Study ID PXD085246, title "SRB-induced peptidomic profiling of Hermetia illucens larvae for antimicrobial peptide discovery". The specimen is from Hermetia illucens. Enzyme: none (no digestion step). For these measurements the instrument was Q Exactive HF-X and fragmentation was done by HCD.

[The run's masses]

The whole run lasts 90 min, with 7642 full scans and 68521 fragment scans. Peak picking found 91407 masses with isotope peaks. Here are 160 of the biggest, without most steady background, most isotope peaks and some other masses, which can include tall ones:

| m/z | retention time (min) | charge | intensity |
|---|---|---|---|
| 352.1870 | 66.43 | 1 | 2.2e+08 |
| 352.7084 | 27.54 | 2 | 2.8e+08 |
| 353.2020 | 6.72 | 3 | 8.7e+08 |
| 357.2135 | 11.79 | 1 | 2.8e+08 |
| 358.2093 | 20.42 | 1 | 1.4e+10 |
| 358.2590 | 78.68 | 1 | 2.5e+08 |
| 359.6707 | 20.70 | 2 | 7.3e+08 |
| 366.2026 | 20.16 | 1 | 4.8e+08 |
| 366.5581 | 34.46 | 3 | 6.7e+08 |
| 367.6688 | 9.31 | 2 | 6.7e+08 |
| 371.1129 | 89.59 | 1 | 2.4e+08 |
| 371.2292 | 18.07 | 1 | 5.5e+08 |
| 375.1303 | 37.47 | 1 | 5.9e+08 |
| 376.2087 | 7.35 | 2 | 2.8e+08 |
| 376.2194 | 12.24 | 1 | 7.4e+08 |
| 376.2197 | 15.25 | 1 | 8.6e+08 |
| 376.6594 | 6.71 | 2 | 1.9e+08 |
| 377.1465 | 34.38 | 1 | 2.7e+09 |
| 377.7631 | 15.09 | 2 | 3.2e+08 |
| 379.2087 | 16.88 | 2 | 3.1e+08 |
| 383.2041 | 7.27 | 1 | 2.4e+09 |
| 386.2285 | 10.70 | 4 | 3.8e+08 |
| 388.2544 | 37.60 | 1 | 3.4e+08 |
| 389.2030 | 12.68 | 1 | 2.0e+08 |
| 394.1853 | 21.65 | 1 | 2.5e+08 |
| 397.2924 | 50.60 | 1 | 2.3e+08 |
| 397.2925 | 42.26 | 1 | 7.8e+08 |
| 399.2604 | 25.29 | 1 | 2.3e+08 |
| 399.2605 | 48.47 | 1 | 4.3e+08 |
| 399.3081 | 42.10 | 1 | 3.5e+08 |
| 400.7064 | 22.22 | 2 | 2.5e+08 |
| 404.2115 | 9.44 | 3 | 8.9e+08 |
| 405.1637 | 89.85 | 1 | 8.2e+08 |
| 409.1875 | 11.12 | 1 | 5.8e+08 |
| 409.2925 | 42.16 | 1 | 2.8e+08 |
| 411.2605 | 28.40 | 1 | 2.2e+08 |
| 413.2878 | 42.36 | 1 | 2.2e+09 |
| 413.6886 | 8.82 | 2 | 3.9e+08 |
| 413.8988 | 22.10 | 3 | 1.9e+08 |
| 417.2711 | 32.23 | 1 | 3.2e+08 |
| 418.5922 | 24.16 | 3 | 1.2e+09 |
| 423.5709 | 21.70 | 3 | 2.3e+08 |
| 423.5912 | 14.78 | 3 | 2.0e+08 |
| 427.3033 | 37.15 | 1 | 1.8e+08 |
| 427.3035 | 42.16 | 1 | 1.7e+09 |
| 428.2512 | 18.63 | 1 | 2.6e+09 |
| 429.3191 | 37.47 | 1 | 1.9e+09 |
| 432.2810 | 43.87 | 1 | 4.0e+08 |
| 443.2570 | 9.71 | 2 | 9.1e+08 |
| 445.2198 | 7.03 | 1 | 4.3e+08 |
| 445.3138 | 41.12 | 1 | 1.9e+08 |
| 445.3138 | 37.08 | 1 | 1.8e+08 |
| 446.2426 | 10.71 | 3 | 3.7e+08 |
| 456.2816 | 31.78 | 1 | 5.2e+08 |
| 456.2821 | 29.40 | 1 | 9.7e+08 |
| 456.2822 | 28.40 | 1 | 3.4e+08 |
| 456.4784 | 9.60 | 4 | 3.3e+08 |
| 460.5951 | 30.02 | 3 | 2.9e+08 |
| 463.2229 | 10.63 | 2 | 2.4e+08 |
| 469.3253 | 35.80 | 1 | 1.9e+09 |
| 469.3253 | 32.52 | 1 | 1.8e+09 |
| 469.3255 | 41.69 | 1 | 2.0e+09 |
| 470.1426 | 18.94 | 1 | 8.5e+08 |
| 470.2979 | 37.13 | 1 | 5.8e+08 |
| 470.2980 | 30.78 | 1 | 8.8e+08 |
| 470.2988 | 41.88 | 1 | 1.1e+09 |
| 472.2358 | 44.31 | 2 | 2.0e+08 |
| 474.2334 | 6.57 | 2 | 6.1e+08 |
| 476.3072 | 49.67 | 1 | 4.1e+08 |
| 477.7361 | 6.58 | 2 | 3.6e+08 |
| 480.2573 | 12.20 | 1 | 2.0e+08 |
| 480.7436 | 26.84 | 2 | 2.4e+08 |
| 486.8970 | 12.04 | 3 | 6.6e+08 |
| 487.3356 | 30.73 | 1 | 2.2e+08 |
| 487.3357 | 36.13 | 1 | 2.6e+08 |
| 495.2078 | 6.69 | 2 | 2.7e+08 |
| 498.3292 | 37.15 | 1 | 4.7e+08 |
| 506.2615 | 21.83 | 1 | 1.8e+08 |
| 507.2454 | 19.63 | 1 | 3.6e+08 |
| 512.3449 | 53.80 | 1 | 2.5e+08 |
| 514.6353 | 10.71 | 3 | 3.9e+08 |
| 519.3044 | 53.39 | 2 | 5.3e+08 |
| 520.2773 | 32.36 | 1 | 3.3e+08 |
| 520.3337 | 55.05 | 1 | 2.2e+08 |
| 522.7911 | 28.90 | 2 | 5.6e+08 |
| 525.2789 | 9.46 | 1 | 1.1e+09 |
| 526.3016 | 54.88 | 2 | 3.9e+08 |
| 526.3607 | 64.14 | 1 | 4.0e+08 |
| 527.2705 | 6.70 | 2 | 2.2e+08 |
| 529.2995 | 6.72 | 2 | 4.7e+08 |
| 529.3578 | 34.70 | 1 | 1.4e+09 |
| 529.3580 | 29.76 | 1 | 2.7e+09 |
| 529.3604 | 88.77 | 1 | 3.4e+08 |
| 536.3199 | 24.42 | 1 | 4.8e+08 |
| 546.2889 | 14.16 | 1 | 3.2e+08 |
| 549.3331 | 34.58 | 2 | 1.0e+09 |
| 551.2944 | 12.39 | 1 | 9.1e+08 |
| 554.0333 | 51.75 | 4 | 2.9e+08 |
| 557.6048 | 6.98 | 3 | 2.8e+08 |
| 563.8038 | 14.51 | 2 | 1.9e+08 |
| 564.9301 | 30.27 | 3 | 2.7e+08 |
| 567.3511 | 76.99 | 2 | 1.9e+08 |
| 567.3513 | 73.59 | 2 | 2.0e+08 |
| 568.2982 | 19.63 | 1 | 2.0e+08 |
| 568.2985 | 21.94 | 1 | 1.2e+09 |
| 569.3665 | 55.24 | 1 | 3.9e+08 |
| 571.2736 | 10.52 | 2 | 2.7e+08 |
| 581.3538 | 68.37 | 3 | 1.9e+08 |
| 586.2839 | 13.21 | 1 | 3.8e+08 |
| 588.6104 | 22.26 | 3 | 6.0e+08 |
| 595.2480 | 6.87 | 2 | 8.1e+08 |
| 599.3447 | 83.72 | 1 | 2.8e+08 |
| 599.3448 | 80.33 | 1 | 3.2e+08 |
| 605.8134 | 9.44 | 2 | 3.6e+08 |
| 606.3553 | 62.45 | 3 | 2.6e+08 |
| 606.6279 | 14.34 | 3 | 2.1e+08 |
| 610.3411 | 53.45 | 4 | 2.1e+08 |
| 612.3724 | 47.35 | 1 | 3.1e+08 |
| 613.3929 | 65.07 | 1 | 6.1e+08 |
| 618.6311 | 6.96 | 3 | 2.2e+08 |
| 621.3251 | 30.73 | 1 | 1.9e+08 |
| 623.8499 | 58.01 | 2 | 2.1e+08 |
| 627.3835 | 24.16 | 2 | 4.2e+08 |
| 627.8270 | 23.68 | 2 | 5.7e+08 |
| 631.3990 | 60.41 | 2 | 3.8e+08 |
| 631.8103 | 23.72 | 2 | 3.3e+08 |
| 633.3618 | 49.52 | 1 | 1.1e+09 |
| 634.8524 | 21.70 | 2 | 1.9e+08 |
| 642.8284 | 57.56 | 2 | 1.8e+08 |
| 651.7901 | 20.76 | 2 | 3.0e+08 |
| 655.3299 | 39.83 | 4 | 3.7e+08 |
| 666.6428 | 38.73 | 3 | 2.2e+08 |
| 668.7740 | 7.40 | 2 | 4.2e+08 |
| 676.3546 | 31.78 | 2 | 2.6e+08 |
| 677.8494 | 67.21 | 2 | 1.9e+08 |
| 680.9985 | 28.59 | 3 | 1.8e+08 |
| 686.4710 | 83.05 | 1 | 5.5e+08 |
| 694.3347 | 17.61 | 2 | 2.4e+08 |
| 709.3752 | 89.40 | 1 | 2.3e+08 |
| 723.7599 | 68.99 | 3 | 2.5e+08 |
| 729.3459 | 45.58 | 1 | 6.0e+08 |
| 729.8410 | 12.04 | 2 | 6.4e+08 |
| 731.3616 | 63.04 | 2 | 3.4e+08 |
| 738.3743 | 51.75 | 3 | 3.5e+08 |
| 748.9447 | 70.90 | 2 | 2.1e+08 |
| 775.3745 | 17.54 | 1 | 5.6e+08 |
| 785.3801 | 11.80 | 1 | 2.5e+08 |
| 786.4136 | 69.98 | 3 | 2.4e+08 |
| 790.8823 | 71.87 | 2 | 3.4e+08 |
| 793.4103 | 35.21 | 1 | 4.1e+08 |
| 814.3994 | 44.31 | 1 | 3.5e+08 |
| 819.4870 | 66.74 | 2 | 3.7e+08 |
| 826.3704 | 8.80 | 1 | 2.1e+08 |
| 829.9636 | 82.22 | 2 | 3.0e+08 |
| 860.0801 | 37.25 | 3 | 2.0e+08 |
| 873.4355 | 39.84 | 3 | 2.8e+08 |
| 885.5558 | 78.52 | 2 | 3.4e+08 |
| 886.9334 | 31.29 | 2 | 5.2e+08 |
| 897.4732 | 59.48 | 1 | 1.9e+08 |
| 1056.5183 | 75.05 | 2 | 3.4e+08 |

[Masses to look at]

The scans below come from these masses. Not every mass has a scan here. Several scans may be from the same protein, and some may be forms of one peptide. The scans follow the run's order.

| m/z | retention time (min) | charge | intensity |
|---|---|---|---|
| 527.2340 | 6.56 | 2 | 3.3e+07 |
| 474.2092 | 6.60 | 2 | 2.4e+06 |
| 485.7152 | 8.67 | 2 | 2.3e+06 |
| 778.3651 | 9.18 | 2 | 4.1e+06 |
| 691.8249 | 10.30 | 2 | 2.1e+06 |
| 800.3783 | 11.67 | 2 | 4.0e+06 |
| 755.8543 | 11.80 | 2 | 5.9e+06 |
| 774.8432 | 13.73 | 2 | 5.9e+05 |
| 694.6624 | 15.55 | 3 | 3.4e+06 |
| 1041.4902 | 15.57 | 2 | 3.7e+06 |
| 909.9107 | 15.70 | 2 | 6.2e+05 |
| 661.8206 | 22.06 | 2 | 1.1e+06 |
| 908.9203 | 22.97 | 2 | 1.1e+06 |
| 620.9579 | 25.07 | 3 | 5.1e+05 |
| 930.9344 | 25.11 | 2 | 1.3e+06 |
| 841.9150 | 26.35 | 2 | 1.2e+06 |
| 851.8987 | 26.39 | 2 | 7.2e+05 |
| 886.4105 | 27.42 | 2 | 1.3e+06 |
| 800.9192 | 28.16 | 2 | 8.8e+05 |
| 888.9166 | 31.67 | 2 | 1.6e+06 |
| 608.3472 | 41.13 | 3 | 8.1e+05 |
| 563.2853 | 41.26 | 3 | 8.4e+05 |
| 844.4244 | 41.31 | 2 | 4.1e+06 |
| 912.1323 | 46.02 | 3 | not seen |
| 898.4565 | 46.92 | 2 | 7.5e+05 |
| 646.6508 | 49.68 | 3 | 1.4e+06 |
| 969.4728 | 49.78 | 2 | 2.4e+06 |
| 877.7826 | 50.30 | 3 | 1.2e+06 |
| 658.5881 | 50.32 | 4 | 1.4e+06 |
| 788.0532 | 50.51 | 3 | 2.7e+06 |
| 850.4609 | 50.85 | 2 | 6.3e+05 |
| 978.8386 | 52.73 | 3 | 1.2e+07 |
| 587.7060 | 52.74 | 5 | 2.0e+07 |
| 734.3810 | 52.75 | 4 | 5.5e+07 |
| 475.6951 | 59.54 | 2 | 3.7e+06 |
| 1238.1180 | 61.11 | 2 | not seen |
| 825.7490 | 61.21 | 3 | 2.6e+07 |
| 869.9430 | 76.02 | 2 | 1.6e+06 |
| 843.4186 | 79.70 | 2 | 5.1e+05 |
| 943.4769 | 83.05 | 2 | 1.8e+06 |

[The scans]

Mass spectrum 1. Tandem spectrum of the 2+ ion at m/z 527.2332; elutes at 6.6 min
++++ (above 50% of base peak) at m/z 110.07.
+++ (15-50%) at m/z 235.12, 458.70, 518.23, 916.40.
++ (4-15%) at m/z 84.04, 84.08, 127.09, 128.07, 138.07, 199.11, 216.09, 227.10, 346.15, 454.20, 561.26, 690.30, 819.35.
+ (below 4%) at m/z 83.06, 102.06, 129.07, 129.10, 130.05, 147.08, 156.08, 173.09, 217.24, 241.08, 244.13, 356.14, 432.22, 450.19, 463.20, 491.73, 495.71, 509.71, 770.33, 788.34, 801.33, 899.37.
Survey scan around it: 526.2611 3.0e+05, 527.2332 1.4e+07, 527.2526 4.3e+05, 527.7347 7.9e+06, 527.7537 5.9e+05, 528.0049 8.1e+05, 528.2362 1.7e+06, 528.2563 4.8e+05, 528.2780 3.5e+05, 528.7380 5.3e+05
Suggested sequence: HPEEEREQ (confidence 99%)
Fragment matches: y1 (147.08) | y3 (432.22) | y4 (561.26) | y5 (690.30) | y6 (819.35) | y7 (916.40) | y7²⁺ (458.70) | b2 (235.12) | b7²⁺ (454.20) | y1-H2O (129.07) | y1-NH3 (130.05) | y6-H2O (801.33) | y7-NH3 (899.37) | b3-H2O (346.15) | precursor-H2O²⁺ (518.23) | internal PE-CO (199.11) | internal PE (227.10) | internal PEE (356.14) | internal PEEERE (770.33) | immonium E-H2O (84.04) | immonium E (102.06) | immonium H (110.07)

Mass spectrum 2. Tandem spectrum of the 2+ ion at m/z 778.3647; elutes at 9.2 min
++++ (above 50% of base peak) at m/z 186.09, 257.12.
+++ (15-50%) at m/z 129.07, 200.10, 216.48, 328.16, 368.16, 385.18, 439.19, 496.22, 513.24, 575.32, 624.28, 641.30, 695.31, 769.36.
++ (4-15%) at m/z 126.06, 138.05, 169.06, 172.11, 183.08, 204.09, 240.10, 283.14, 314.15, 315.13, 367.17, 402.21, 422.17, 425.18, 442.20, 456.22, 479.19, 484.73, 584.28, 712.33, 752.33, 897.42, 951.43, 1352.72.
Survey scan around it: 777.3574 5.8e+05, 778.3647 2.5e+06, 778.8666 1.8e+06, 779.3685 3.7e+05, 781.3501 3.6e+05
Suggested sequence: QAGQAGQAGQAGQAGQAG (confidence 99%)
Fragment matches: b2 (200.10) | b3 (257.12) | b4 (385.18) | b5 (456.22) | b6 (513.24) | b7 (641.30) | b8 (712.33) | b9 (769.36) | b10 (897.42) | y2-H2O (129.07) | y4-H2O (314.15) | y4-NH3 (315.13) | b2-NH3 (183.08) | b3-NH3 (240.10) | b4-H2O (367.17) | b4-NH3 (368.16) | b5-NH3 (439.19) | b6-NH3 (496.22) | b7-NH3 (624.28) | b8-NH3 (695.31) | b9-NH3 (752.33) | b11-NH3 (951.43) | a2 (172.11) | internal GQ (186.09) | internal AGQA (328.16)

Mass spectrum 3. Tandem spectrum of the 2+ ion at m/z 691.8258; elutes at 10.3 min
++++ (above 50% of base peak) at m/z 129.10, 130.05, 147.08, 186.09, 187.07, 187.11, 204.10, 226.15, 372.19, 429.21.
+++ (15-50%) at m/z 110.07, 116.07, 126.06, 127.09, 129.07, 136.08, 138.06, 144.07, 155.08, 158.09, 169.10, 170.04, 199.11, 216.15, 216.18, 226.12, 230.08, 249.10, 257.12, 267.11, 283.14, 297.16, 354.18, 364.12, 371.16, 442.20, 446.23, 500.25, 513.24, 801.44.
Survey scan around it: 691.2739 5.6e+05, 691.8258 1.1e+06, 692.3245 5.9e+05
Suggested sequence: NAGQAGQAGQAGPAGQ (confidence 90%)
Fragment matches: y1 (147.08) | y2 (204.10) | y4 (372.19) | y5 (429.21) | y6 (500.25) | b2 (186.09) | b5 (442.20) | y1-H2O (129.07) | y1-NH3 (130.05) | y2-NH3 (187.07) | y3-H2O (257.12) | y4-H2O (354.18) | a2 (158.09) | internal AGP (226.12) | internal GPAG (283.14) | internal AGPA (297.16)

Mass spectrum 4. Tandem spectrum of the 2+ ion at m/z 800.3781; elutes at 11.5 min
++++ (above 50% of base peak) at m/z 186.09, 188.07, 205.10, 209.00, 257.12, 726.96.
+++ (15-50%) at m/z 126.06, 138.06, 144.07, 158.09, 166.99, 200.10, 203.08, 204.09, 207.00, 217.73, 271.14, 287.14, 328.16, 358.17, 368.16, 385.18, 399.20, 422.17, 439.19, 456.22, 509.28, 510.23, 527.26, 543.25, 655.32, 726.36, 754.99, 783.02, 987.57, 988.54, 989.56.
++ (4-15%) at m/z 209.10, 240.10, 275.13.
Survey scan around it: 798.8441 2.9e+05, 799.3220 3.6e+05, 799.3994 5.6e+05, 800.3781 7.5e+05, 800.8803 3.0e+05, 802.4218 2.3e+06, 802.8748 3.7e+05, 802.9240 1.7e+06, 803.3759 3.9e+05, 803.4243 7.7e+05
Suggested sequence: NAAQAAQAGQAGQTGQAG (confidence 90%)
Fragment matches: y3 (275.13) | b2 (186.09) | b3 (257.12) | b4 (385.18) | b5 (456.22) | b6 (527.26) | b7 (655.32) | b8 (726.36) | y6-H2O (543.25) | b3-NH3 (240.10) | b4-NH3 (368.16) | b5-NH3 (439.19) | b6-NH3 (510.23) | a2 (158.09) | internal AAQ (271.14) | internal GQT (287.14) | internal AQAG (328.16) | internal AGQT (358.17) | internal QAAQ (399.20)

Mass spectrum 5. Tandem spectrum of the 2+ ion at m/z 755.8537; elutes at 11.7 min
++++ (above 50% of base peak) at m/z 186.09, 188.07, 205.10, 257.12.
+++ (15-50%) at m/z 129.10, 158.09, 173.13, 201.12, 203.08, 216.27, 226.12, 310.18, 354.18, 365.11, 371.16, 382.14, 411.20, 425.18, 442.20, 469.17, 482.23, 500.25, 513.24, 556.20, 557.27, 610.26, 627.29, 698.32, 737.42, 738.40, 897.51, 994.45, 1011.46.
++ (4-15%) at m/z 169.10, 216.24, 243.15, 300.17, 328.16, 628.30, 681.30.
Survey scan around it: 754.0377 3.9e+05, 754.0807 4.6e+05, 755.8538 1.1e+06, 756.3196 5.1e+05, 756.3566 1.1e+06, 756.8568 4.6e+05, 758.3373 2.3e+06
Against scan 3, the neutral mass is about 128.06 Da heavier. Recurring here: scan 3's b2 and b5. Shifted by that mass: that scan's y4 to 500.25 (y6 here), y5 to 557.27 (y7 here), y6 to 628.30 (y8 here).
Suggested sequence: NAGQAGQAGQAGPAGQAG (confidence 90%)
Fragment matches: y6 (500.25) | y7 (557.27) | y8 (628.30) | b2 (186.09) | b4 (371.16) | b5 (442.20) | b7 (627.29) | b8 (698.32) | b12 (1011.46) | y3-H2O (257.12) | b5-NH3 (425.18) | b7-NH3 (610.26) | b8-NH3 (681.30) | b12-NH3 (994.45) | a2 (158.09) | internal AGP (226.12) | internal AGQA (328.16) | internal QAGP (354.18)

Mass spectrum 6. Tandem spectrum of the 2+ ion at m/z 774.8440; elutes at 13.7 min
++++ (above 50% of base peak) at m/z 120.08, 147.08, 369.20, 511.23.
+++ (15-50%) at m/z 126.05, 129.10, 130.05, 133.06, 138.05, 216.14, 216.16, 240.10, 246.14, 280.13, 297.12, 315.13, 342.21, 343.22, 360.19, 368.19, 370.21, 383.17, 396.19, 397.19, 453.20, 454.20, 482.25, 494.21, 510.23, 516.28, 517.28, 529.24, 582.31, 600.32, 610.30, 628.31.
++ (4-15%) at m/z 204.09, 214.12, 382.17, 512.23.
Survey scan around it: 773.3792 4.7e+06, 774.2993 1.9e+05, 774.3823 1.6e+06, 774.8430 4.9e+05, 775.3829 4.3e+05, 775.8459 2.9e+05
Suggested sequence: QAGQSGQGGQAGQGGFN (confidence 60%)
Fragment matches: y1 (133.06) | y2 (280.13) | b6 (529.24) | b3-NH3 (240.10) | b5-H2O (454.20) | b6-H2O (511.23) | immonium F (120.08)

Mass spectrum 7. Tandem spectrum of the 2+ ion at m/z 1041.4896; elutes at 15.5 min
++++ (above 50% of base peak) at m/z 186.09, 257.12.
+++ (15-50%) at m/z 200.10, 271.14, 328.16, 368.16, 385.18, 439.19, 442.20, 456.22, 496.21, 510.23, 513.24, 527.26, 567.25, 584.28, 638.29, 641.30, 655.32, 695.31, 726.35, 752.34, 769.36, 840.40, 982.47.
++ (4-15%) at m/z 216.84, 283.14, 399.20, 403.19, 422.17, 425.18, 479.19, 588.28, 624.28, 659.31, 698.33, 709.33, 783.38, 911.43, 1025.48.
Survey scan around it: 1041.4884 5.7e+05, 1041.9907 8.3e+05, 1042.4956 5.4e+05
Relative to scan 2, this peptide measures about 526.25 Da heavier. Moved by the same mass: scan 2's b2 to 726.35 (b8 here), b3 to 783.38 (b9 here), b4 to 911.43 (b10 here), b5 to 982.47 (b11 here).
Suggested sequence: NAAQAAQAGQAGQAGQAGQAGQAG (confidence 99%)
Fragment matches: y5 (403.19) | y7 (588.28) | y8 (659.31) | b2 (186.09) | b3 (257.12) | b4 (385.18) | b5 (456.22) | b6 (527.26) | b7 (655.32) | b8 (726.35) | b9 (783.38) | b10 (911.43) | b11 (982.47) | b4-NH3 (368.16) | b5-NH3 (439.19) | b6-NH3 (510.23) | b7-NH3 (638.29) | b8-NH3 (709.33) | internal AQ (200.10) | internal AAQ (271.14) | internal AQAG (328.16) | internal QAAQ (399.20)

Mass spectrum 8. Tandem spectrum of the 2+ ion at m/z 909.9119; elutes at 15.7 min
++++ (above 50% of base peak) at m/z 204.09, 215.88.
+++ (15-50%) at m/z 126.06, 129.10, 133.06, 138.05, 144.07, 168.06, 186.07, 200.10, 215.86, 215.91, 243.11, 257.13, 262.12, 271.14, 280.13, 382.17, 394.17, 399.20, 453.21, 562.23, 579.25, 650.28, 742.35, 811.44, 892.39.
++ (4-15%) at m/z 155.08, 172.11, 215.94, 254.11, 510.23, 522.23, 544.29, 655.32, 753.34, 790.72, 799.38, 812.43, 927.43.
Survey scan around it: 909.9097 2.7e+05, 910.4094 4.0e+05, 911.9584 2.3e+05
Suggested sequence: QAAQAGQSGQGGQAGQGGFN (confidence 99%)
Fragment matches: y1 (133.06) | y2 (280.13) | y4 (394.17) | y5 (522.23) | y6 (579.25) | y7 (650.28) | y10 (892.39) | b2 (200.10) | b3 (271.14) | b4 (399.20) | b7 (655.32) | b8 (742.35) | b9 (799.38) | b10 (927.43) | y2-H2O (262.12) | y6-NH3 (562.23) | b3-NH3 (254.11) | b4-NH3 (382.17) | b5-NH3 (453.21) | b6-NH3 (510.23) | a2 (172.11) | internal GQG (243.11) | internal QAG (257.13)

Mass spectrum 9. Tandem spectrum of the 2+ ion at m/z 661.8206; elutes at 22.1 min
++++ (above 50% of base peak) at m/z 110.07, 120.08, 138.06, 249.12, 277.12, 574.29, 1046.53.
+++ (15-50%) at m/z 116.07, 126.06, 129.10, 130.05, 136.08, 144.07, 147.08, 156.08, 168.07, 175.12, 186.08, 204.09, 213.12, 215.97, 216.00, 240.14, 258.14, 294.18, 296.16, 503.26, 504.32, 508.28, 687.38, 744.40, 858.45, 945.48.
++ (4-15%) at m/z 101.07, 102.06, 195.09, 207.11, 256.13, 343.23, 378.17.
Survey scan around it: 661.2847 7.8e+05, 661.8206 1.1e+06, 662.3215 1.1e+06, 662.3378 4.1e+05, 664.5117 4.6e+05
Suggested sequence: FETSNGIAAQER (confidence 99%)
Fragment matches: y1 (175.12) | y4 (503.26) | y5 (574.29) | y6 (687.38) | y7 (744.40) | y8 (858.45) | y9 (945.48) | y10 (1046.53) | b2 (277.12) | b3 (378.17) | a2 (249.12) | immonium Q (101.07) | immonium E (102.06) | immonium F (120.08)

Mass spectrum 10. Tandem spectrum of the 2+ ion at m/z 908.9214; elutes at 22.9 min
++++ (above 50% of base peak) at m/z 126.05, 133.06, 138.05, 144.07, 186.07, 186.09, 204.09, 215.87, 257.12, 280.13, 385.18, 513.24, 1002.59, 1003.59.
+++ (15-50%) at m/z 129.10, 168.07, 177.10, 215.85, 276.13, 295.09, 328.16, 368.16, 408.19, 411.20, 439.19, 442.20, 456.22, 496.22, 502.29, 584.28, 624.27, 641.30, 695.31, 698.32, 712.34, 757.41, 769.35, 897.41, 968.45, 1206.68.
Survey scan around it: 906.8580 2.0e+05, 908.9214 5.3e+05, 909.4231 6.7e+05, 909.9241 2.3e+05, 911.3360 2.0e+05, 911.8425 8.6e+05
Compared with scan 2, the neutral mass is about 261.11 Da heavier. The peaks in common include that scan's b3, b4, b5, b6, b7, b8, b9 and b10.
Suggested sequence: QAGQAGQAGQAGQAGQAGFN (confidence 99%)
Fragment matches: y1 (133.06) | y2 (280.13) | y4 (408.19) | b3 (257.12) | b4 (385.18) | b5 (456.22) | b6 (513.24) | b7 (641.30) | b8 (712.34) | b9 (769.35) | b10 (897.41) | b11 (968.45) | b4-NH3 (368.16) | b5-NH3 (439.19) | b6-NH3 (496.22) | b7-NH3 (624.27) | b8-NH3 (695.31) | internal GQ (186.09) | internal AGF (276.13) | internal AGQA (328.16)

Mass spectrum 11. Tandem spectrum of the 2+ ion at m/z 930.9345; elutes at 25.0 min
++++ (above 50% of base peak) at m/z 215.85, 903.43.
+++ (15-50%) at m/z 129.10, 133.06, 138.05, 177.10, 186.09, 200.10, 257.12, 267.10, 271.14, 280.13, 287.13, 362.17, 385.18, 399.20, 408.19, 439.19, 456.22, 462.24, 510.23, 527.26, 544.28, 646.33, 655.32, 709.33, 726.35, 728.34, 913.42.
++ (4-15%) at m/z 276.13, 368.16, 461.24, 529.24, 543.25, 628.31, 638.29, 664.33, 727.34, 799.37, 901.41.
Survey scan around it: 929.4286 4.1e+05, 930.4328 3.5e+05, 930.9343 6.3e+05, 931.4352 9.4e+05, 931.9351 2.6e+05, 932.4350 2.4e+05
Relative to scan 4, this peptide measures about 261.11 Da heavier. Recurring here: that scan's b2, b3, b4, b5, b6, b7 and b8.
Suggested sequence: NAAQAAQAGQAGQTGQAGFN (confidence 99%)
Fragment matches: y1 (133.06) | y2 (280.13) | y4 (408.19) | b2 (186.09) | b3 (257.12) | b4 (385.18) | b5 (456.22) | b6 (527.26) | b7 (655.32) | b8 (726.35) | b4-NH3 (368.16) | b5-NH3 (439.19) | b6-NH3 (510.23) | b7-NH3 (638.29) | b8-NH3 (709.33) | internal AQ (200.10) | internal AAQ (271.14) | internal AGF (276.13) | internal GQT (287.13) | internal QAAQ (399.20)

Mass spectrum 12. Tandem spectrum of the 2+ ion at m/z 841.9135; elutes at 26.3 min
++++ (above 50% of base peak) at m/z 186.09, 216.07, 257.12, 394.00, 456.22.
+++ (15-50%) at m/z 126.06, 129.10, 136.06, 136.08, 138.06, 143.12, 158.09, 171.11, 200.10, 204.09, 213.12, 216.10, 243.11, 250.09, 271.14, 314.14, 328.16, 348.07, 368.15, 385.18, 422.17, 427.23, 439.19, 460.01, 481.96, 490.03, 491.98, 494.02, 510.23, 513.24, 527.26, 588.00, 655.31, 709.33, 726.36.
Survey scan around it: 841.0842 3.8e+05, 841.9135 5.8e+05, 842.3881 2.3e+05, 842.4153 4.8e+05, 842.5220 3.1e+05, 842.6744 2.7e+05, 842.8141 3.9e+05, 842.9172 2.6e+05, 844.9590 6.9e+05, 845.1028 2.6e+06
Suggested sequence: NAAQAAQAGQAGQAGQGLA (confidence 90%)
Fragment matches: b2 (186.09) | b3 (257.12) | b4 (385.18) | b5 (456.22) | b6 (527.26) | b7 (655.31) | b8 (726.36) | b4-NH3 (368.15) | b5-NH3 (439.19) | b6-NH3 (510.23) | b8-NH3 (709.33) | a2 (158.09) | internal GQG (243.11) | internal AAQ (271.14) | internal GQAG (314.14) | internal AQAG (328.16)

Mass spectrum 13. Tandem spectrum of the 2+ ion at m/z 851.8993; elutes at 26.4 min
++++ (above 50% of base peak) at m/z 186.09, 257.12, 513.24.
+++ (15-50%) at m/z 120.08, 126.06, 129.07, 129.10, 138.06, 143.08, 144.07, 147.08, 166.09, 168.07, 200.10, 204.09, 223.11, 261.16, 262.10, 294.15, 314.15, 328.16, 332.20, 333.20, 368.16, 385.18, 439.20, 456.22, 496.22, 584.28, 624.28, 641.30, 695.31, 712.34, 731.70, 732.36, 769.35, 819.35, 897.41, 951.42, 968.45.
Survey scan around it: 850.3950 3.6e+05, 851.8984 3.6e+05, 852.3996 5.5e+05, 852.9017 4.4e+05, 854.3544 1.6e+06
Relative to scan 10, the neutral mass is about 114.04 Da lighter. Shared peaks include scan 10's b4, b5, b6, b7, b8, b9, b10 and b11. Shifted by that mass: that scan's y2 to 166.09 (y1 here), y4 to 294.15 (y3 here).
Suggested sequence: QAGQAGQAGQAGQAGQAGF (confidence 99%)
Fragment matches: y1 (166.09) | y2 (223.11) | y3 (294.15) | b2 (200.10) | b3 (257.12) | b4 (385.18) | b5 (456.22) | b6 (513.24) | b7 (641.30) | b8 (712.34) | b9 (769.35) | b10 (897.41) | b11 (968.45) | b4-NH3 (368.16) | b5-NH3 (439.20) | b6-NH3 (496.22) | b7-NH3 (624.28) | b8-NH3 (695.31) | b11-NH3 (951.42) | internal AG (129.07) | internal GQAG (314.15) | internal AGQA (328.16) | immonium F (120.08)

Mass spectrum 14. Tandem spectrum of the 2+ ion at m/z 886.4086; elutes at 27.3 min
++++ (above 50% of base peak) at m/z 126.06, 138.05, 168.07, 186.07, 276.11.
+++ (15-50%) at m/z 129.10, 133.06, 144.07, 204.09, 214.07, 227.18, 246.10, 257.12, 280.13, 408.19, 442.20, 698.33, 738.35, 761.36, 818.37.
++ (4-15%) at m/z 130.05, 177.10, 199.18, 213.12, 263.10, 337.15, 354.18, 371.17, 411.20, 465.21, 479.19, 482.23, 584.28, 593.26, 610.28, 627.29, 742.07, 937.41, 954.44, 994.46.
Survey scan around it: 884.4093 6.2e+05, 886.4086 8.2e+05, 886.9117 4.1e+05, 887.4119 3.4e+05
Compared with scan 5, this peptide measures about 261.11 Da heavier. Shared peaks include scan 5's b4, b5, b7 and b8. Shifted by that mass: scan 5's y6 to 761.36 (y8 here), y7 to 818.37 (y9 here).
Suggested sequence: NAGQAGQAGQAGPAGQAGFN (confidence 99%)
Fragment matches: y1 (133.06) | y2 (280.13) | y3 (337.15) | y4 (408.19) | y6 (593.26) | y8 (761.36) | y9 (818.37) | b4 (371.17) | b5 (442.20) | b7 (627.29) | b8 (698.33) | b11 (954.44) | y2-NH3 (263.10) | b11-NH3 (937.41) | internal AGQ (257.12) | internal QAGP (354.18)

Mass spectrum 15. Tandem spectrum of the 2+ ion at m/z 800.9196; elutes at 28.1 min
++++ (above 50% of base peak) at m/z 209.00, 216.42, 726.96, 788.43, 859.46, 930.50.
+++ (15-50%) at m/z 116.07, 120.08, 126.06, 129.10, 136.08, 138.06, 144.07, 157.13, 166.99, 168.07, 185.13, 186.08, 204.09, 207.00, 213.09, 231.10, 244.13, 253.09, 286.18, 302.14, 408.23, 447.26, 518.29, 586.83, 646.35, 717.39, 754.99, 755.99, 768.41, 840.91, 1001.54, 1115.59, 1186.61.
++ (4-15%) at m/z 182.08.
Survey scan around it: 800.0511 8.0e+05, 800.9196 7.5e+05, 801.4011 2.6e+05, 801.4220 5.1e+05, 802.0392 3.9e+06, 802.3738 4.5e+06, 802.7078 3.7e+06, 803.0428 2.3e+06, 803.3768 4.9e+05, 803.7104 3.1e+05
Suggested sequence: LATEANAAAAAGAAAQTK (confidence 99%)
Fragment matches: y4 (447.26) | y5 (518.29) | y7 (646.35) | y8 (717.39) | y9 (788.43) | y10 (859.46) | y11 (930.50) | y12 (1001.54) | y13 (1115.59) | y14 (1186.61) | b2 (185.13) | b3 (286.18) | y1-H2O (129.10) | a2 (157.13) | internal ATE (302.14)

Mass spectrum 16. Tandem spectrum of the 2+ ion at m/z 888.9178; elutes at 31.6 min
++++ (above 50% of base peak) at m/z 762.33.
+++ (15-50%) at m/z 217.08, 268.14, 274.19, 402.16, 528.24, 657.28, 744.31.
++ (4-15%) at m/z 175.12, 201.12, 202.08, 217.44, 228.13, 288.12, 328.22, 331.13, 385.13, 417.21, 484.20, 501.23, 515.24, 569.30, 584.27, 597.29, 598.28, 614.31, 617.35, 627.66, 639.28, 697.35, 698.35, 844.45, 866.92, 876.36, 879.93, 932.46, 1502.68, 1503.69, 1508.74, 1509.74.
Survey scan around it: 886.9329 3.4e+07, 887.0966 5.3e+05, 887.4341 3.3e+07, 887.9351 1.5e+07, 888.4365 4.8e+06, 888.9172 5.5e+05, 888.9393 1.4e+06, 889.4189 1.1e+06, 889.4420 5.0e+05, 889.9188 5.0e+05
Suggested sequence: INSEAVTVSNPGTSGQES (confidence 90%)
Fragment matches: y8 (762.33) | y9 (876.36) | b2 (228.13) | b5 (515.24) | b6 (614.31) | y2-H2O (217.08) | y4-H2O (402.16) | y8-H2O (744.31) | b6-NH3 (597.29) | b7-H2O (697.35) | b7-NH3 (698.35) | internal VT (201.12) | internal NS (202.08) | internal SEA (288.12) | internal NSE (331.13) | internal PGTSGQ (528.24)

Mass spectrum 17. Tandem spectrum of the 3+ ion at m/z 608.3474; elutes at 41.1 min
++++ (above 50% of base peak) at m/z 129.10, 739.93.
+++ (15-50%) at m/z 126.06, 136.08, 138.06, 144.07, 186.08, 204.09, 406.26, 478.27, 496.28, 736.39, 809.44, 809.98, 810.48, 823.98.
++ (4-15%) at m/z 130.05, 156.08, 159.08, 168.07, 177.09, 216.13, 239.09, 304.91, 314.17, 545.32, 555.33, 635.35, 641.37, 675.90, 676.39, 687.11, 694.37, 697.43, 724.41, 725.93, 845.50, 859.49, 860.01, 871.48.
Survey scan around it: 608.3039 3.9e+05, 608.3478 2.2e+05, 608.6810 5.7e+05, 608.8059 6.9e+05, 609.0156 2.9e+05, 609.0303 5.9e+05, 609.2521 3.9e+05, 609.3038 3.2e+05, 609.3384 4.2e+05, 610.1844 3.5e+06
Suggested sequence: TRIQAALAQRLQAGPAAS (confidence 90%)
Fragment matches: y2 (177.09) | b6 (641.37) | b10²⁺ (555.33) | b12²⁺ (675.90) | b14²⁺ (739.93) | b16²⁺ (823.98) | b17²⁺ (859.49) | y2-H2O (159.08)

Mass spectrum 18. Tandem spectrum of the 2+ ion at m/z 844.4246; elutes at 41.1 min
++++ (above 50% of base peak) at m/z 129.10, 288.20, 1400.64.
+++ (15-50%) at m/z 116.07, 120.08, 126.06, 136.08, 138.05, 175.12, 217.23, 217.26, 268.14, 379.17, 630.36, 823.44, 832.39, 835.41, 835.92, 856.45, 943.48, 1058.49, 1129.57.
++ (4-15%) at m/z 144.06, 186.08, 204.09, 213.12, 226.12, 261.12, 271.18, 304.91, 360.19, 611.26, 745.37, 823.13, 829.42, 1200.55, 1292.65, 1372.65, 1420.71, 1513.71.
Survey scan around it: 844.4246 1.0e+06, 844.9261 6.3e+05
Suggested sequence: [-17.0265]-QRQYSVSPEAAAEIR (confidence 99%)
Fragment matches: y1 (175.12) | y2 (288.20) | y6 (630.36) | y8 (856.45) | y9 (943.48) | y11 (1129.57) | y12 (1292.65) | y13 (1420.71) | b2 (268.14) | b6 (745.37) | b7 (832.39) | b9 (1058.49) | b11 (1200.55) | b13 (1400.64) | b14 (1513.71) | y2-NH3 (271.18) | b3-NH3 (379.17) | a13 (1372.65) | precursor-H2O²⁺ (835.41) | precursor-NH3²⁺ (835.92) | immonium Y (136.08)

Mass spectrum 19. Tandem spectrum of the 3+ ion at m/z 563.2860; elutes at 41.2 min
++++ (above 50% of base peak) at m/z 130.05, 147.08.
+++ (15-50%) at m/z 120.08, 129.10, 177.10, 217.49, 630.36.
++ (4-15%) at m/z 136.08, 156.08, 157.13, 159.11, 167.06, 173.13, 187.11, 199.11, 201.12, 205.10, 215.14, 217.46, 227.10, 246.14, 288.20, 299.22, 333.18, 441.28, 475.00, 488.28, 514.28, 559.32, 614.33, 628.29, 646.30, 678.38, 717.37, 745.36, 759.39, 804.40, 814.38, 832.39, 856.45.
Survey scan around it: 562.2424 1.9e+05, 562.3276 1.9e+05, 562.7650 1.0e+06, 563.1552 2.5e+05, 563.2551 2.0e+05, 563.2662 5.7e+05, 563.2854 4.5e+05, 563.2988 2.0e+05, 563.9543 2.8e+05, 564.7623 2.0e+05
The same neutral mass as scan 18, in a different charge state and at about the same time. Recurring here: that scan's b6, b7, y2, y6 and y8.
Suggested sequence: [-17.0265]-QRQYSVSPEAAAEIR (confidence 99%)
Fragment matches: y2 (288.20) | y4 (488.28) | y5 (559.32) | y6 (630.36) | y7 (759.39) | y8 (856.45) | b5 (646.30) | b6 (745.36) | b7 (832.39) | b5-H2O (628.29) | b7-H2O (814.38) | a6 (717.37) | a7 (804.40) | immonium Y (136.08)

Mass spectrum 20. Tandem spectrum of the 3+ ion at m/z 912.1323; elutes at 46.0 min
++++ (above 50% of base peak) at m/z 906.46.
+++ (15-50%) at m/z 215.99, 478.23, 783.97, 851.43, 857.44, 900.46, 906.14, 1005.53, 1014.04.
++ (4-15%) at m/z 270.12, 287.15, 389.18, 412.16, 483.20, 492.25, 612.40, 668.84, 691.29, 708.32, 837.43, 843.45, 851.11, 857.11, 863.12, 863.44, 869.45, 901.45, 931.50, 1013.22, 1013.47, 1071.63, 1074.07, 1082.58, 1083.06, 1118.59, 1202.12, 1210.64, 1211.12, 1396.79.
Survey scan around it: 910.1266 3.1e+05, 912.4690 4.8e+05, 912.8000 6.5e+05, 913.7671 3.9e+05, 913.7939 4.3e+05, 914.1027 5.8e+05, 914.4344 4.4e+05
Suggested sequence: QWNAAHPEEEREQINTLPLRRF (confidence 60%)
Fragment matches: y16²⁺ (1014.04) | y17²⁺ (1082.58) | y20²⁺ (1210.64) | y21³⁺ (869.45) | b6 (708.32) | y16-NH3²⁺ (1005.53) | y17-NH3²⁺ (1074.07) | y20-NH3²⁺ (1202.12) | b3-NH3 (412.16) | b4-NH3 (483.20) | b6-NH3 (691.29) | a2 (287.15) | precursor-H2O³⁺ (906.14) | precursor-NH3³⁺ (906.46)

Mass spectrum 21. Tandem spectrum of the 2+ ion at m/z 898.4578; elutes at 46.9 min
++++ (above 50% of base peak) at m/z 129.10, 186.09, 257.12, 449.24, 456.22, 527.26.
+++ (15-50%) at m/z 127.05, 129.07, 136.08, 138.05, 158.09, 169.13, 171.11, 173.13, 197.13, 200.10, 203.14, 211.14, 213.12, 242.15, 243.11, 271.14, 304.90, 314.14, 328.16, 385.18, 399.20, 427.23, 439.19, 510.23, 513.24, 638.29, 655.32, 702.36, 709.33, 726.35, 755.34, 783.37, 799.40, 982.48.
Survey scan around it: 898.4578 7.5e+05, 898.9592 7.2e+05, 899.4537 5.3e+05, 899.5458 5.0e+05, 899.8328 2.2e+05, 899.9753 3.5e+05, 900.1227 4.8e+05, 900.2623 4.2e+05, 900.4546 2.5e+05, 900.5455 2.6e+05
Compared with scan 12, this peptide measures about 113.09 Da heavier. Shared peaks include that scan's b2, b3, b4, b5, b6, b7 and b8.
Suggested sequence: NAAQAAQAGQAGQAGQGLAL (confidence 99%)
Fragment matches: y2 (203.14) | b2 (186.09) | b3 (257.12) | b4 (385.18) | b5 (456.22) | b6 (527.26) | b7 (655.32) | b8 (726.35) | b9 (783.37) | b11 (982.48) | b5-NH3 (439.19) | b6-NH3 (510.23) | b7-NH3 (638.29) | b8-NH3 (709.33) | a2 (158.09) | internal AG (129.07) | internal GL (171.11) | internal AQ (200.10) | internal GLA (242.15) | internal GQG (243.11) | internal AAQ (271.14) | internal GQAG (314.14) | internal AQAG (328.16) | internal QAAQ (399.20)

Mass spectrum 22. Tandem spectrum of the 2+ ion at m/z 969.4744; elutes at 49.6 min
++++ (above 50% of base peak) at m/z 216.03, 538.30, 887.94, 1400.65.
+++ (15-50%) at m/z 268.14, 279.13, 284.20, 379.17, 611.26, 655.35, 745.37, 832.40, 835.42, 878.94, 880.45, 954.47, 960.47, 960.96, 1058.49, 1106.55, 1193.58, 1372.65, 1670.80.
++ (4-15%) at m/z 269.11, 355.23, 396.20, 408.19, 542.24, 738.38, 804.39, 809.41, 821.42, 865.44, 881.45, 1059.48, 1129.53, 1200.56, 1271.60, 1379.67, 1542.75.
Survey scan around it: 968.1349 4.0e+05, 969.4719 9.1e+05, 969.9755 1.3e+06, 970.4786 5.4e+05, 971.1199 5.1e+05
Compared with scan 19, this peptide measures about 250.10 Da heavier. Recurring here: that scan's b6 and b7. Shifted by that mass: that scan's y2 to 538.30 (y4 here), y4 to 738.38 (y6 here), y5 to 809.41 (y7 here), y6 to 880.45 (y8 here), y8 to 1106.55 (y10 here).
Suggested sequence: [-17.0265]-QRQYSVSPEAAAEIRSY (confidence 99%)
Fragment matches: y2 (269.11) | y4 (538.30) | y6 (738.38) | y7 (809.41) | y8 (880.45) | y10 (1106.55) | y11 (1193.58) | y13 (1379.67) | y14 (1542.75) | y15 (1670.80) | b2 (268.14) | b3 (396.20) | b6 (745.37) | b7 (832.40) | b9 (1058.49) | b10 (1129.53) | b11 (1200.56) | b12 (1271.60) | b13 (1400.65) | b15²⁺ (835.42) | b16²⁺ (878.94) | y3-NH3 (408.19) | b3-NH3 (379.17) | b4-NH3 (542.24) | a13 (1372.65) | precursor-H2O²⁺ (960.47) | precursor-NH3²⁺ (960.96)

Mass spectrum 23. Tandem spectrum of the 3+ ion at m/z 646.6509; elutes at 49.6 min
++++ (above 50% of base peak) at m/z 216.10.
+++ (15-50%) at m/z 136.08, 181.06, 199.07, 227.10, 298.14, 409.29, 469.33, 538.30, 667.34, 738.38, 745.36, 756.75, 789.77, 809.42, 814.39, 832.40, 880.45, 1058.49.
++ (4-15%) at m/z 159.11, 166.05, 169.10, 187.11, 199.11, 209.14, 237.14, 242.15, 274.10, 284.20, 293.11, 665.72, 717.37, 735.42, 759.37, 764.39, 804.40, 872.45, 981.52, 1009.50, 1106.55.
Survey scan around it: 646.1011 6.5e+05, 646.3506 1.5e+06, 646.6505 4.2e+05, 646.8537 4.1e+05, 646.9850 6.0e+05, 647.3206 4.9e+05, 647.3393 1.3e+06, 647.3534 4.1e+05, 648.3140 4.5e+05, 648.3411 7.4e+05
The same neutral mass as scan 22, in a different charge state and at about the same time. Recurring here: scan 22's b6, b7, b9, y4, y6, y7, y8 and y10.
Suggested sequence: [-17.0265]-QRQYSVSPEAAAEIRSY (confidence 99%)
Fragment matches: y4 (538.30) | y5 (667.34) | y6 (738.38) | y7 (809.42) | y8 (880.45) | y9 (1009.50) | y10 (1106.55) | b6 (745.36) | b7 (832.40) | b9 (1058.49) | b7-H2O (814.39) | a6 (717.37) | a7 (804.40) | internal PEA (298.14) | immonium Y (136.08)

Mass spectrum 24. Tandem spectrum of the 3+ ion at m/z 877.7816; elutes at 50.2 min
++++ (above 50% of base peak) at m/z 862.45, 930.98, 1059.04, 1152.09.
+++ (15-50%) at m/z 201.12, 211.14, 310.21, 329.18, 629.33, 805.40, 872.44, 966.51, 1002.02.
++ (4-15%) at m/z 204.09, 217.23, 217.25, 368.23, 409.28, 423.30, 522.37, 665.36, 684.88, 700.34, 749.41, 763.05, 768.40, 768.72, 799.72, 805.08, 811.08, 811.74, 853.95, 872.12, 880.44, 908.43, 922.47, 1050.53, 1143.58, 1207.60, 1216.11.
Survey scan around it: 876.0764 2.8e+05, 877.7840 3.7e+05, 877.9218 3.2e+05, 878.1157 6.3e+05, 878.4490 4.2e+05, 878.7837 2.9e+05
Suggested sequence: SLQWNAAHPEEEREQINTLPLR (confidence 90%)
Fragment matches: y11²⁺ (684.88) | y12²⁺ (749.41) | y14²⁺ (862.45) | y15²⁺ (930.98) | y16²⁺ (966.51) | y17²⁺ (1002.02) | y18²⁺ (1059.04) | y19²⁺ (1152.09) | y20²⁺ (1216.11) | y20³⁺ (811.08) | b2 (201.12) | b3 (329.18) | b6 (700.34) | b8 (908.43) | y3-NH3 (368.23) | y14-NH3²⁺ (853.95) | y15-NH3²⁺ (922.47) | y18-NH3²⁺ (1050.53) | y20-NH3²⁺ (1207.60) | a8 (880.44) | internal LP (211.14)

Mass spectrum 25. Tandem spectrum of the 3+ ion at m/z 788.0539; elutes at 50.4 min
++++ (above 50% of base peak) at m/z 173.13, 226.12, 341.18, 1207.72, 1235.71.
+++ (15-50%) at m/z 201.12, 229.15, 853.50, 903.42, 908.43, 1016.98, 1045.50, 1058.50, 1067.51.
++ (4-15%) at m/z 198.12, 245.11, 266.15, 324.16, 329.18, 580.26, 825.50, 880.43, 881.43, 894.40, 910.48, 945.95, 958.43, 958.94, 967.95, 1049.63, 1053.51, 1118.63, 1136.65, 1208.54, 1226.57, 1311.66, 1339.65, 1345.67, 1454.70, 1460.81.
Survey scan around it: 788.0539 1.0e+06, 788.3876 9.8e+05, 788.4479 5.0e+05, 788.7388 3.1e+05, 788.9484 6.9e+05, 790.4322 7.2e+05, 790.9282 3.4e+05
Against scan 24, the neutral mass is about 269.18 Da lighter. Shared peaks include that scan's b2, b3 and b8.
Suggested sequence: SLQWNAAHPEEEREQINTLP (confidence 90%)
Fragment matches: y2 (229.15) | y12 (1454.70) | b2 (201.12) | b3 (329.18) | b8 (908.43) | b15²⁺ (903.42) | b17²⁺ (1016.98) | b18²⁺ (1067.51) | y11-H2O (1339.65) | b15-H2O²⁺ (894.40) | b18-H2O²⁺ (1058.50) | a2 (173.13)

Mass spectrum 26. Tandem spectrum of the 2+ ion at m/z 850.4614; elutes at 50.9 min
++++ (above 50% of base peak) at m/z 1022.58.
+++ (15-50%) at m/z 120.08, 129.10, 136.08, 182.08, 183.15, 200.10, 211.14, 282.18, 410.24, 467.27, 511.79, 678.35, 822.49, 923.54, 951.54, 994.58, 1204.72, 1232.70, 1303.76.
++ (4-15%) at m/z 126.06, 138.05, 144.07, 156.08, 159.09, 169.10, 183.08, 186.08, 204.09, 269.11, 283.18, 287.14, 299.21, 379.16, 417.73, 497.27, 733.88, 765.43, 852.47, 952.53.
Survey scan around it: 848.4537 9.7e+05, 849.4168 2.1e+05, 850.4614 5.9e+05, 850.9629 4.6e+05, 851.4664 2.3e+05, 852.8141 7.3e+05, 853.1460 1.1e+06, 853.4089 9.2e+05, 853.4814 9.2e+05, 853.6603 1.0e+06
Suggested sequence: RLQAGPAASVAPIAQSY (confidence 99%)
Fragment matches: y1 (182.08) | y2 (269.11) | y6 (678.35) | b8 (765.43) | b9 (852.47) | b10 (951.54) | b11 (1022.58) | b11²⁺ (511.79) | b13 (1232.70) | b14 (1303.76) | y3-H2O (379.16) | b9-H2O²⁺ (417.73) | b10-H2O²⁺ (467.27) | a10 (923.54) | a11 (994.58) | a13 (1204.72) | internal PA (169.10) | internal PI-CO (183.15) | internal QA (200.10) | internal PI (211.14) | internal API (282.18) | internal AQS (287.14) | internal PIAQ (410.24) | internal PIAQS (497.27) | immonium Y (136.08)

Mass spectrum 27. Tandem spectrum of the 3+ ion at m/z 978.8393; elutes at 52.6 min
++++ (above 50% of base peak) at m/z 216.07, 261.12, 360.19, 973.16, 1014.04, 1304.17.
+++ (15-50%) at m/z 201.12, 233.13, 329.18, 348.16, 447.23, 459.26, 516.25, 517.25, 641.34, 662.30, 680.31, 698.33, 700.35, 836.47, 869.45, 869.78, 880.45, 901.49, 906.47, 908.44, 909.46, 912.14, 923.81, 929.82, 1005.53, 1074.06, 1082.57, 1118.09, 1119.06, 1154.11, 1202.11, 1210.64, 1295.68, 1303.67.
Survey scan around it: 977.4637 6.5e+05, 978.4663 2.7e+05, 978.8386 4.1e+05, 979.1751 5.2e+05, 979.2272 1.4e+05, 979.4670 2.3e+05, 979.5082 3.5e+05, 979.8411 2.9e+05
Against scan 24, this peptide measures about 303.17 Da heavier. Shared peaks include that scan's b2, b3, b6 and b8. Shifted by that mass, divided by the ion's charge: scan 24's y11²⁺ to 836.47 (y13²⁺ here), y14²⁺ to 1014.04 (y16²⁺ here), y15²⁺ to 1082.57 (y17²⁺ here), y16²⁺ to 1118.09 (y18²⁺ here), y18²⁺ to 1210.64 (y20²⁺ here).
Suggested sequence: SLQWNAAHPEEEREQINTLPLRRF (confidence 90%)
Fragment matches: y13²⁺ (836.47) | y16²⁺ (1014.04) | y17²⁺ (1082.57) | y18²⁺ (1118.09) | y20²⁺ (1210.64) | y21²⁺ (1303.67) | y21³⁺ (869.45) | y22³⁺ (912.14) | b2 (201.12) | b3 (329.18) | b6 (700.35) | b8 (908.44) | y16-NH3²⁺ (1005.53) | y17-NH3²⁺ (1074.06) | y20-NH3²⁺ (1202.11) | a8 (880.45) | precursor-NH3³⁺ (973.16) | y21³⁺ M+1 (869.78) | y21²⁺ M+1 (1304.17)

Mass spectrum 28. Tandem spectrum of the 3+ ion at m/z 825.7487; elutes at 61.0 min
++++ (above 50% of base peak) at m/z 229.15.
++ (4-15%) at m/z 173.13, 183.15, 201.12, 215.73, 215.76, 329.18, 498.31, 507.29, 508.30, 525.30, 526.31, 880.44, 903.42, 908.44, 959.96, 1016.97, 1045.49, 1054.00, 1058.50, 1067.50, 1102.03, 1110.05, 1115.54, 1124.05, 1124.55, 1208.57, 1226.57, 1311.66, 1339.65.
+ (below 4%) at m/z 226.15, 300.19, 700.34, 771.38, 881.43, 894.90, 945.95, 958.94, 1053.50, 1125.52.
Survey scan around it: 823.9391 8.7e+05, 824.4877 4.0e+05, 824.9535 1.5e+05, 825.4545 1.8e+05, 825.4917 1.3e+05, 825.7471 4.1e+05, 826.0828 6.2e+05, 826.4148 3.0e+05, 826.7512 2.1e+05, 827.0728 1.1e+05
Against scan 25, this peptide measures about 113.08 Da heavier. Shared peaks include scan 25's b2, b3, b8, b15²⁺, b17²⁺ and b18²⁺.
Suggested sequence: SLQWNAAHPEEEREQINTLPL (confidence 99%)
Fragment matches: y2 (229.15) | b2 (201.12) | b3 (329.18) | b6 (700.34) | b7 (771.38) | b8 (908.44) | b15²⁺ (903.42) | b16²⁺ (959.96) | b17²⁺ (1016.97) | b18²⁺ (1067.50) | b19²⁺ (1124.05) | b15-NH3²⁺ (894.90) | b18-H2O²⁺ (1058.50) | b19-NH3²⁺ (1115.54) | a2 (173.13) | a8 (880.44) | b19²⁺ M+1 (1124.55)

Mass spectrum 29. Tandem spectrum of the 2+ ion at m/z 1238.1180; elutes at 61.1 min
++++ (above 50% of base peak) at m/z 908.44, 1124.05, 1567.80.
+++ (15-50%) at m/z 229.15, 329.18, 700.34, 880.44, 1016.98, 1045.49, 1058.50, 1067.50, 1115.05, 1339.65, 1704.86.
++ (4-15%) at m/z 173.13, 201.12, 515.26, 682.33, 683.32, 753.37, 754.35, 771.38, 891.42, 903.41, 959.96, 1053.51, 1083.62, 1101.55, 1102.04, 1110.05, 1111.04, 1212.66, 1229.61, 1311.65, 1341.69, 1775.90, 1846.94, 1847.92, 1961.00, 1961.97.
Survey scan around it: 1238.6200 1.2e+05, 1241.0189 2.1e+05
The same neutral mass as scan 28, in a different charge state and at about the same time. The peaks in common include scan 28's b7, b8, b15²⁺, b16²⁺, b17²⁺, b18²⁺, b19²⁺ and y2.
Suggested sequence: SLQWNAAHPEEEREQINTLPL (confidence 99%)
Fragment matches: y2 (229.15) | y9 (1083.62) | y10 (1212.66) | y11 (1341.69) | y13 (1567.80) | y14 (1704.86) | y15 (1775.90) | y16 (1846.94) | y17 (1961.00) | b2 (201.12) | b3 (329.18) | b4 (515.26) | b6 (700.34) | b7 (771.38) | b8 (908.44) | b15²⁺ (903.41) | b16²⁺ (959.96) | b17²⁺ (1016.98) | b18²⁺ (1067.50) | b19²⁺ (1124.05) | b6-H2O (682.33) | b6-NH3 (683.32) | b7-H2O (753.37) | b7-NH3 (754.35) | b8-NH3 (891.42) | b18-H2O²⁺ (1058.50) | b19-H2O²⁺ (1115.05) | a2 (173.13) | a8 (880.44) | precursor-NH3²⁺ (1229.61)

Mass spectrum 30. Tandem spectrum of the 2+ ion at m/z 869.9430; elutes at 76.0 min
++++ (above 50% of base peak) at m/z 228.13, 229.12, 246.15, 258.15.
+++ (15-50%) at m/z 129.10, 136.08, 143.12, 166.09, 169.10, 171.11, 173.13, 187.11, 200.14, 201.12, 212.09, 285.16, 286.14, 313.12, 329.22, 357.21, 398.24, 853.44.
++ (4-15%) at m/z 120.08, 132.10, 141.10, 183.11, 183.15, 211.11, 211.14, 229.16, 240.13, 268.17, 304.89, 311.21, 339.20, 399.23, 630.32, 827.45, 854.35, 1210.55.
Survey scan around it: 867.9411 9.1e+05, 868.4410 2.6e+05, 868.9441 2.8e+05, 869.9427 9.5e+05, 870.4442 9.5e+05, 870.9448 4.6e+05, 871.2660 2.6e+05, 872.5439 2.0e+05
Suggested sequence: SLGVGSFGNYNNLGLNL (confidence 90%)
Fragment matches: y1 (132.10) | y2 (246.15) | b2 (201.12) | b3 (258.15) | b4 (357.21) | b12 (1210.55) | y2-H2O (228.13) | y2-NH3 (229.12) | y4-H2O (398.24) | y4-NH3 (399.23) | b2-H2O (183.11) | b3-H2O (240.13) | b4-H2O (339.20) | b7-H2O (630.32) | a2 (173.13) | a4 (329.22) | internal LG-CO (143.12) | internal LG (171.11) | internal NLG (285.16) | immonium F (120.08) | immonium Y (136.08)

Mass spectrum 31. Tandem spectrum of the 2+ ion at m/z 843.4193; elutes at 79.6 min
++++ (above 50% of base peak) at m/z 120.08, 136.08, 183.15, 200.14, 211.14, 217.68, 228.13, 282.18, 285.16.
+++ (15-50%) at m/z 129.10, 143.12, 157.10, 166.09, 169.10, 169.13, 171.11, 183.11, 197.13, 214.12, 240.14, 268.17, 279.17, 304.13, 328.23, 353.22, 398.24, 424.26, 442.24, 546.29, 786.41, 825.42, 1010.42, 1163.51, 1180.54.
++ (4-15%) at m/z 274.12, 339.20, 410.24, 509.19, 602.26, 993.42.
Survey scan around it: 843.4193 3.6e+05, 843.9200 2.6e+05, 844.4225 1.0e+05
Suggested sequence: GVGSFGNYNNLGLNLF (confidence 90%)
Fragment matches: y1 (166.09) | y2 (279.17) | b2 (157.10) | b3 (214.12) | b10 (1010.42) | b12 (1180.54) | y5-NH3 (546.29) | b7-NH3 (602.26) | b12-NH3 (1163.51) | a2 (129.10) | internal NLG (285.16) | internal NLGL (398.24) | immonium F (120.08) | immonium Y (136.08)

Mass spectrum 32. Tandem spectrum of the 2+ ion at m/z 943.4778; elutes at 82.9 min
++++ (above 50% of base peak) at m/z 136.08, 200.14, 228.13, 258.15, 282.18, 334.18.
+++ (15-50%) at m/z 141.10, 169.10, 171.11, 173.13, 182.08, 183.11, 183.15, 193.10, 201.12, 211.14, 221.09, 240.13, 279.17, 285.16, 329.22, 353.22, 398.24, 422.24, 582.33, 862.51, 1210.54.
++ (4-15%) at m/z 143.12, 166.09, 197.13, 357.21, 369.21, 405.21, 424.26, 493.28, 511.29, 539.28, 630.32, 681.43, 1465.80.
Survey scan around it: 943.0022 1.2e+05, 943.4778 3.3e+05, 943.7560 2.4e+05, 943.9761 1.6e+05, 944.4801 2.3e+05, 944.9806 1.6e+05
Relative to scan 30, the neutral mass is about 147.07 Da heavier. The peaks in common include that scan's b2, b3 and b4. Shifted by that mass: scan 30's y1 to 279.17 (y2 here).
Suggested sequence: SLGVGSFGNYNNLGLNLF (confidence 90%)
Fragment matches: y1 (166.09) | y2 (279.17) | b2 (201.12) | b3 (258.15) | b4 (357.21) | b2-H2O (183.11) | b3-H2O (240.13) | b7-H2O (630.32) | a2 (173.13) | a4 (329.22) | internal NLG (285.16) | internal NLGL (398.24) | immonium Y (136.08)

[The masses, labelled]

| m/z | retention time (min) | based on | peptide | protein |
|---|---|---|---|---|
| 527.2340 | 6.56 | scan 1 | HPEEEREQ | Pupal cuticle protein Edg-78E (A0A7R8Z2D0) |
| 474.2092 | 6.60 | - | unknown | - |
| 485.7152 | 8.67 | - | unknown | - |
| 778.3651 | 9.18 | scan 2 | QAGQAGQAGQAGQAGQAG | Uncharacterized protein (A0A7R8YPZ6) |
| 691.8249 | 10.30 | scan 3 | NAGQAGQAGQAGPAGQ | Uncharacterized protein (A0A7R8YPZ6) |
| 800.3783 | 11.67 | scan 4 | NAAQAAQAGQAGQTGQAG | Uncharacterized protein (A0A7R8YPZ6) |
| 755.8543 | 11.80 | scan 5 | NAGQAGQAGQAGPAGQAG | Uncharacterized protein (A0A7R8YPZ6) |
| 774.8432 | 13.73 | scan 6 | QAGQSGQGGQAGQGGFN (uncertain) | Uncharacterized protein (A0A7R8YPZ6), if the peptide is right |
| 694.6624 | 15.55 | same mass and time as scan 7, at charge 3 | NAAQAAQAGQAGQAGQAGQAGQAG | Uncharacterized protein (A0A7R8YPZ6) |
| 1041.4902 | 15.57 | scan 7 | NAAQAAQAGQAGQAGQAGQAGQAG | Uncharacterized protein (A0A7R8YPZ6) |
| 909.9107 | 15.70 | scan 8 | QAAQAGQSGQGGQAGQGGFN | Uncharacterized protein (A0A7R8YPZ6) |
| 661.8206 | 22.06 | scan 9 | FETSNGIAAQER | Pupal cuticle protein Edg-78E (A0A7R8Z2D0) |
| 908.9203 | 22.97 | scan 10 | QAGQAGQAGQAGQAGQAGFN | Uncharacterized protein (A0A7R8YPZ6) |
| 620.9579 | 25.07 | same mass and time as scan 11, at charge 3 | NAAQAAQAGQAGQTGQAGFN | Uncharacterized protein (A0A7R8YPZ6) |
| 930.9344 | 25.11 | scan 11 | NAAQAAQAGQAGQTGQAGFN | Uncharacterized protein (A0A7R8YPZ6) |
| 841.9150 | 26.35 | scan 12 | NAAQAAQAGQAGQAGQGLA | Uncharacterized protein (A0A7R8YPZ6) |
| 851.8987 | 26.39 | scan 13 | QAGQAGQAGQAGQAGQAGF | Uncharacterized protein (A0A7R8YPZ6) |
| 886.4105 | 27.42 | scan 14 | NAGQAGQAGQAGPAGQAGFN | Uncharacterized protein (A0A7R8YPZ6) |
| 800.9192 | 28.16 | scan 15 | LATEANAAAAAGAAAQTK | Uncharacterized protein (A0A7R8YPZ6) |
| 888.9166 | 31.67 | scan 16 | INSEAVTVSNPGTSGQES | Uncharacterized protein (A0A7R8YPZ6) |
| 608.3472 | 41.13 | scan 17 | TRIQAALAQRLQAGPAAS | Uncharacterized protein (A0A7R8YPZ6) |
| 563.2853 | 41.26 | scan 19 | [-17.0265]-QRQYSVSPEAAAEIR | Pupal cuticle protein Edg-78E (A0A7R8Z2D0) |
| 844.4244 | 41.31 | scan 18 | [-17.0265]-QRQYSVSPEAAAEIR | Pupal cuticle protein Edg-78E (A0A7R8Z2D0) |
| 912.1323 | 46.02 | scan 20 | QWNAAHPEEEREQINTLPLRRF (uncertain) | Pupal cuticle protein Edg-78E (A0A7R8Z2D0), if the peptide is right |
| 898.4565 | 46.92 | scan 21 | NAAQAAQAGQAGQAGQGLAL | Uncharacterized protein (A0A7R8YPZ6) |
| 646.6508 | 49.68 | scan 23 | [-17.0265]-QRQYSVSPEAAAEIRSY | Pupal cuticle protein Edg-78E (A0A7R8Z2D0) |
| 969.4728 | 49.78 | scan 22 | [-17.0265]-QRQYSVSPEAAAEIRSY | Pupal cuticle protein Edg-78E (A0A7R8Z2D0) |
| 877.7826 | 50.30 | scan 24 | SLQWNAAHPEEEREQINTLPLR | Pupal cuticle protein Edg-78E (A0A7R8Z2D0) |
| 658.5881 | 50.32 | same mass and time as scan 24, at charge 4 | SLQWNAAHPEEEREQINTLPLR | Pupal cuticle protein Edg-78E (A0A7R8Z2D0) |
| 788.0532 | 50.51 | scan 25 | SLQWNAAHPEEEREQINTLP | Pupal cuticle protein Edg-78E (A0A7R8Z2D0) |
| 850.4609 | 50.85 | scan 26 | RLQAGPAASVAPIAQSY | Uncharacterized protein (A0A7R8YPZ6) |
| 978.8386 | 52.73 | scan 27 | SLQWNAAHPEEEREQINTLPLRRF | Pupal cuticle protein Edg-78E (A0A7R8Z2D0) |
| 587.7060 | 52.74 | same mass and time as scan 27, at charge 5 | SLQWNAAHPEEEREQINTLPLRRF | Pupal cuticle protein Edg-78E (A0A7R8Z2D0) |
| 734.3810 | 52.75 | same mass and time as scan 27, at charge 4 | SLQWNAAHPEEEREQINTLPLRRF | Pupal cuticle protein Edg-78E (A0A7R8Z2D0) |
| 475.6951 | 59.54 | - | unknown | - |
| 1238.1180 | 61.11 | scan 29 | SLQWNAAHPEEEREQINTLPL | Pupal cuticle protein Edg-78E (A0A7R8Z2D0) |
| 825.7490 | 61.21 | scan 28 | SLQWNAAHPEEEREQINTLPL | Pupal cuticle protein Edg-78E (A0A7R8Z2D0) |
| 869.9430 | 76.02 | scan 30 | SLGVGSFGNYNNLGLNL | Uncharacterized protein (A0A7R8YPZ6) |
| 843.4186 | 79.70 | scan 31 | GVGSFGNYNNLGLNLF | Uncharacterized protein (A0A7R8YPZ6) |
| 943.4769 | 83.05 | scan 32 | SLGVGSFGNYNNLGLNLF | Uncharacterized protein (A0A7R8YPZ6) |

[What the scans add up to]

- Scans 1, 9, 18, 19, 22, 23, 24, 25, 27, 28 and 29: 8 peptides of Pupal cuticle protein Edg-78E (HERILL_LOCUS13174, A0A7R8Z2D0). These scans cover residues 17-33, 47-58 and 110-133 of its 133 residues. Scan 20 may belong here too.
- Scans 2, 3, 4, 5, 7, 8, 10, 11, 12, 13, 14, 15, 16, 17, 21, 26, 30, 31 and 32: 19 peptides of Uncharacterized protein (HERILL_LOCUS3987, A0A7R8YPZ6). These scans cover residues 114-133, 165-190, 195-214, 249-268, 273-292, 331-348, 715-758 and 789-806 of its 815 residues. Scan 6 may belong here too.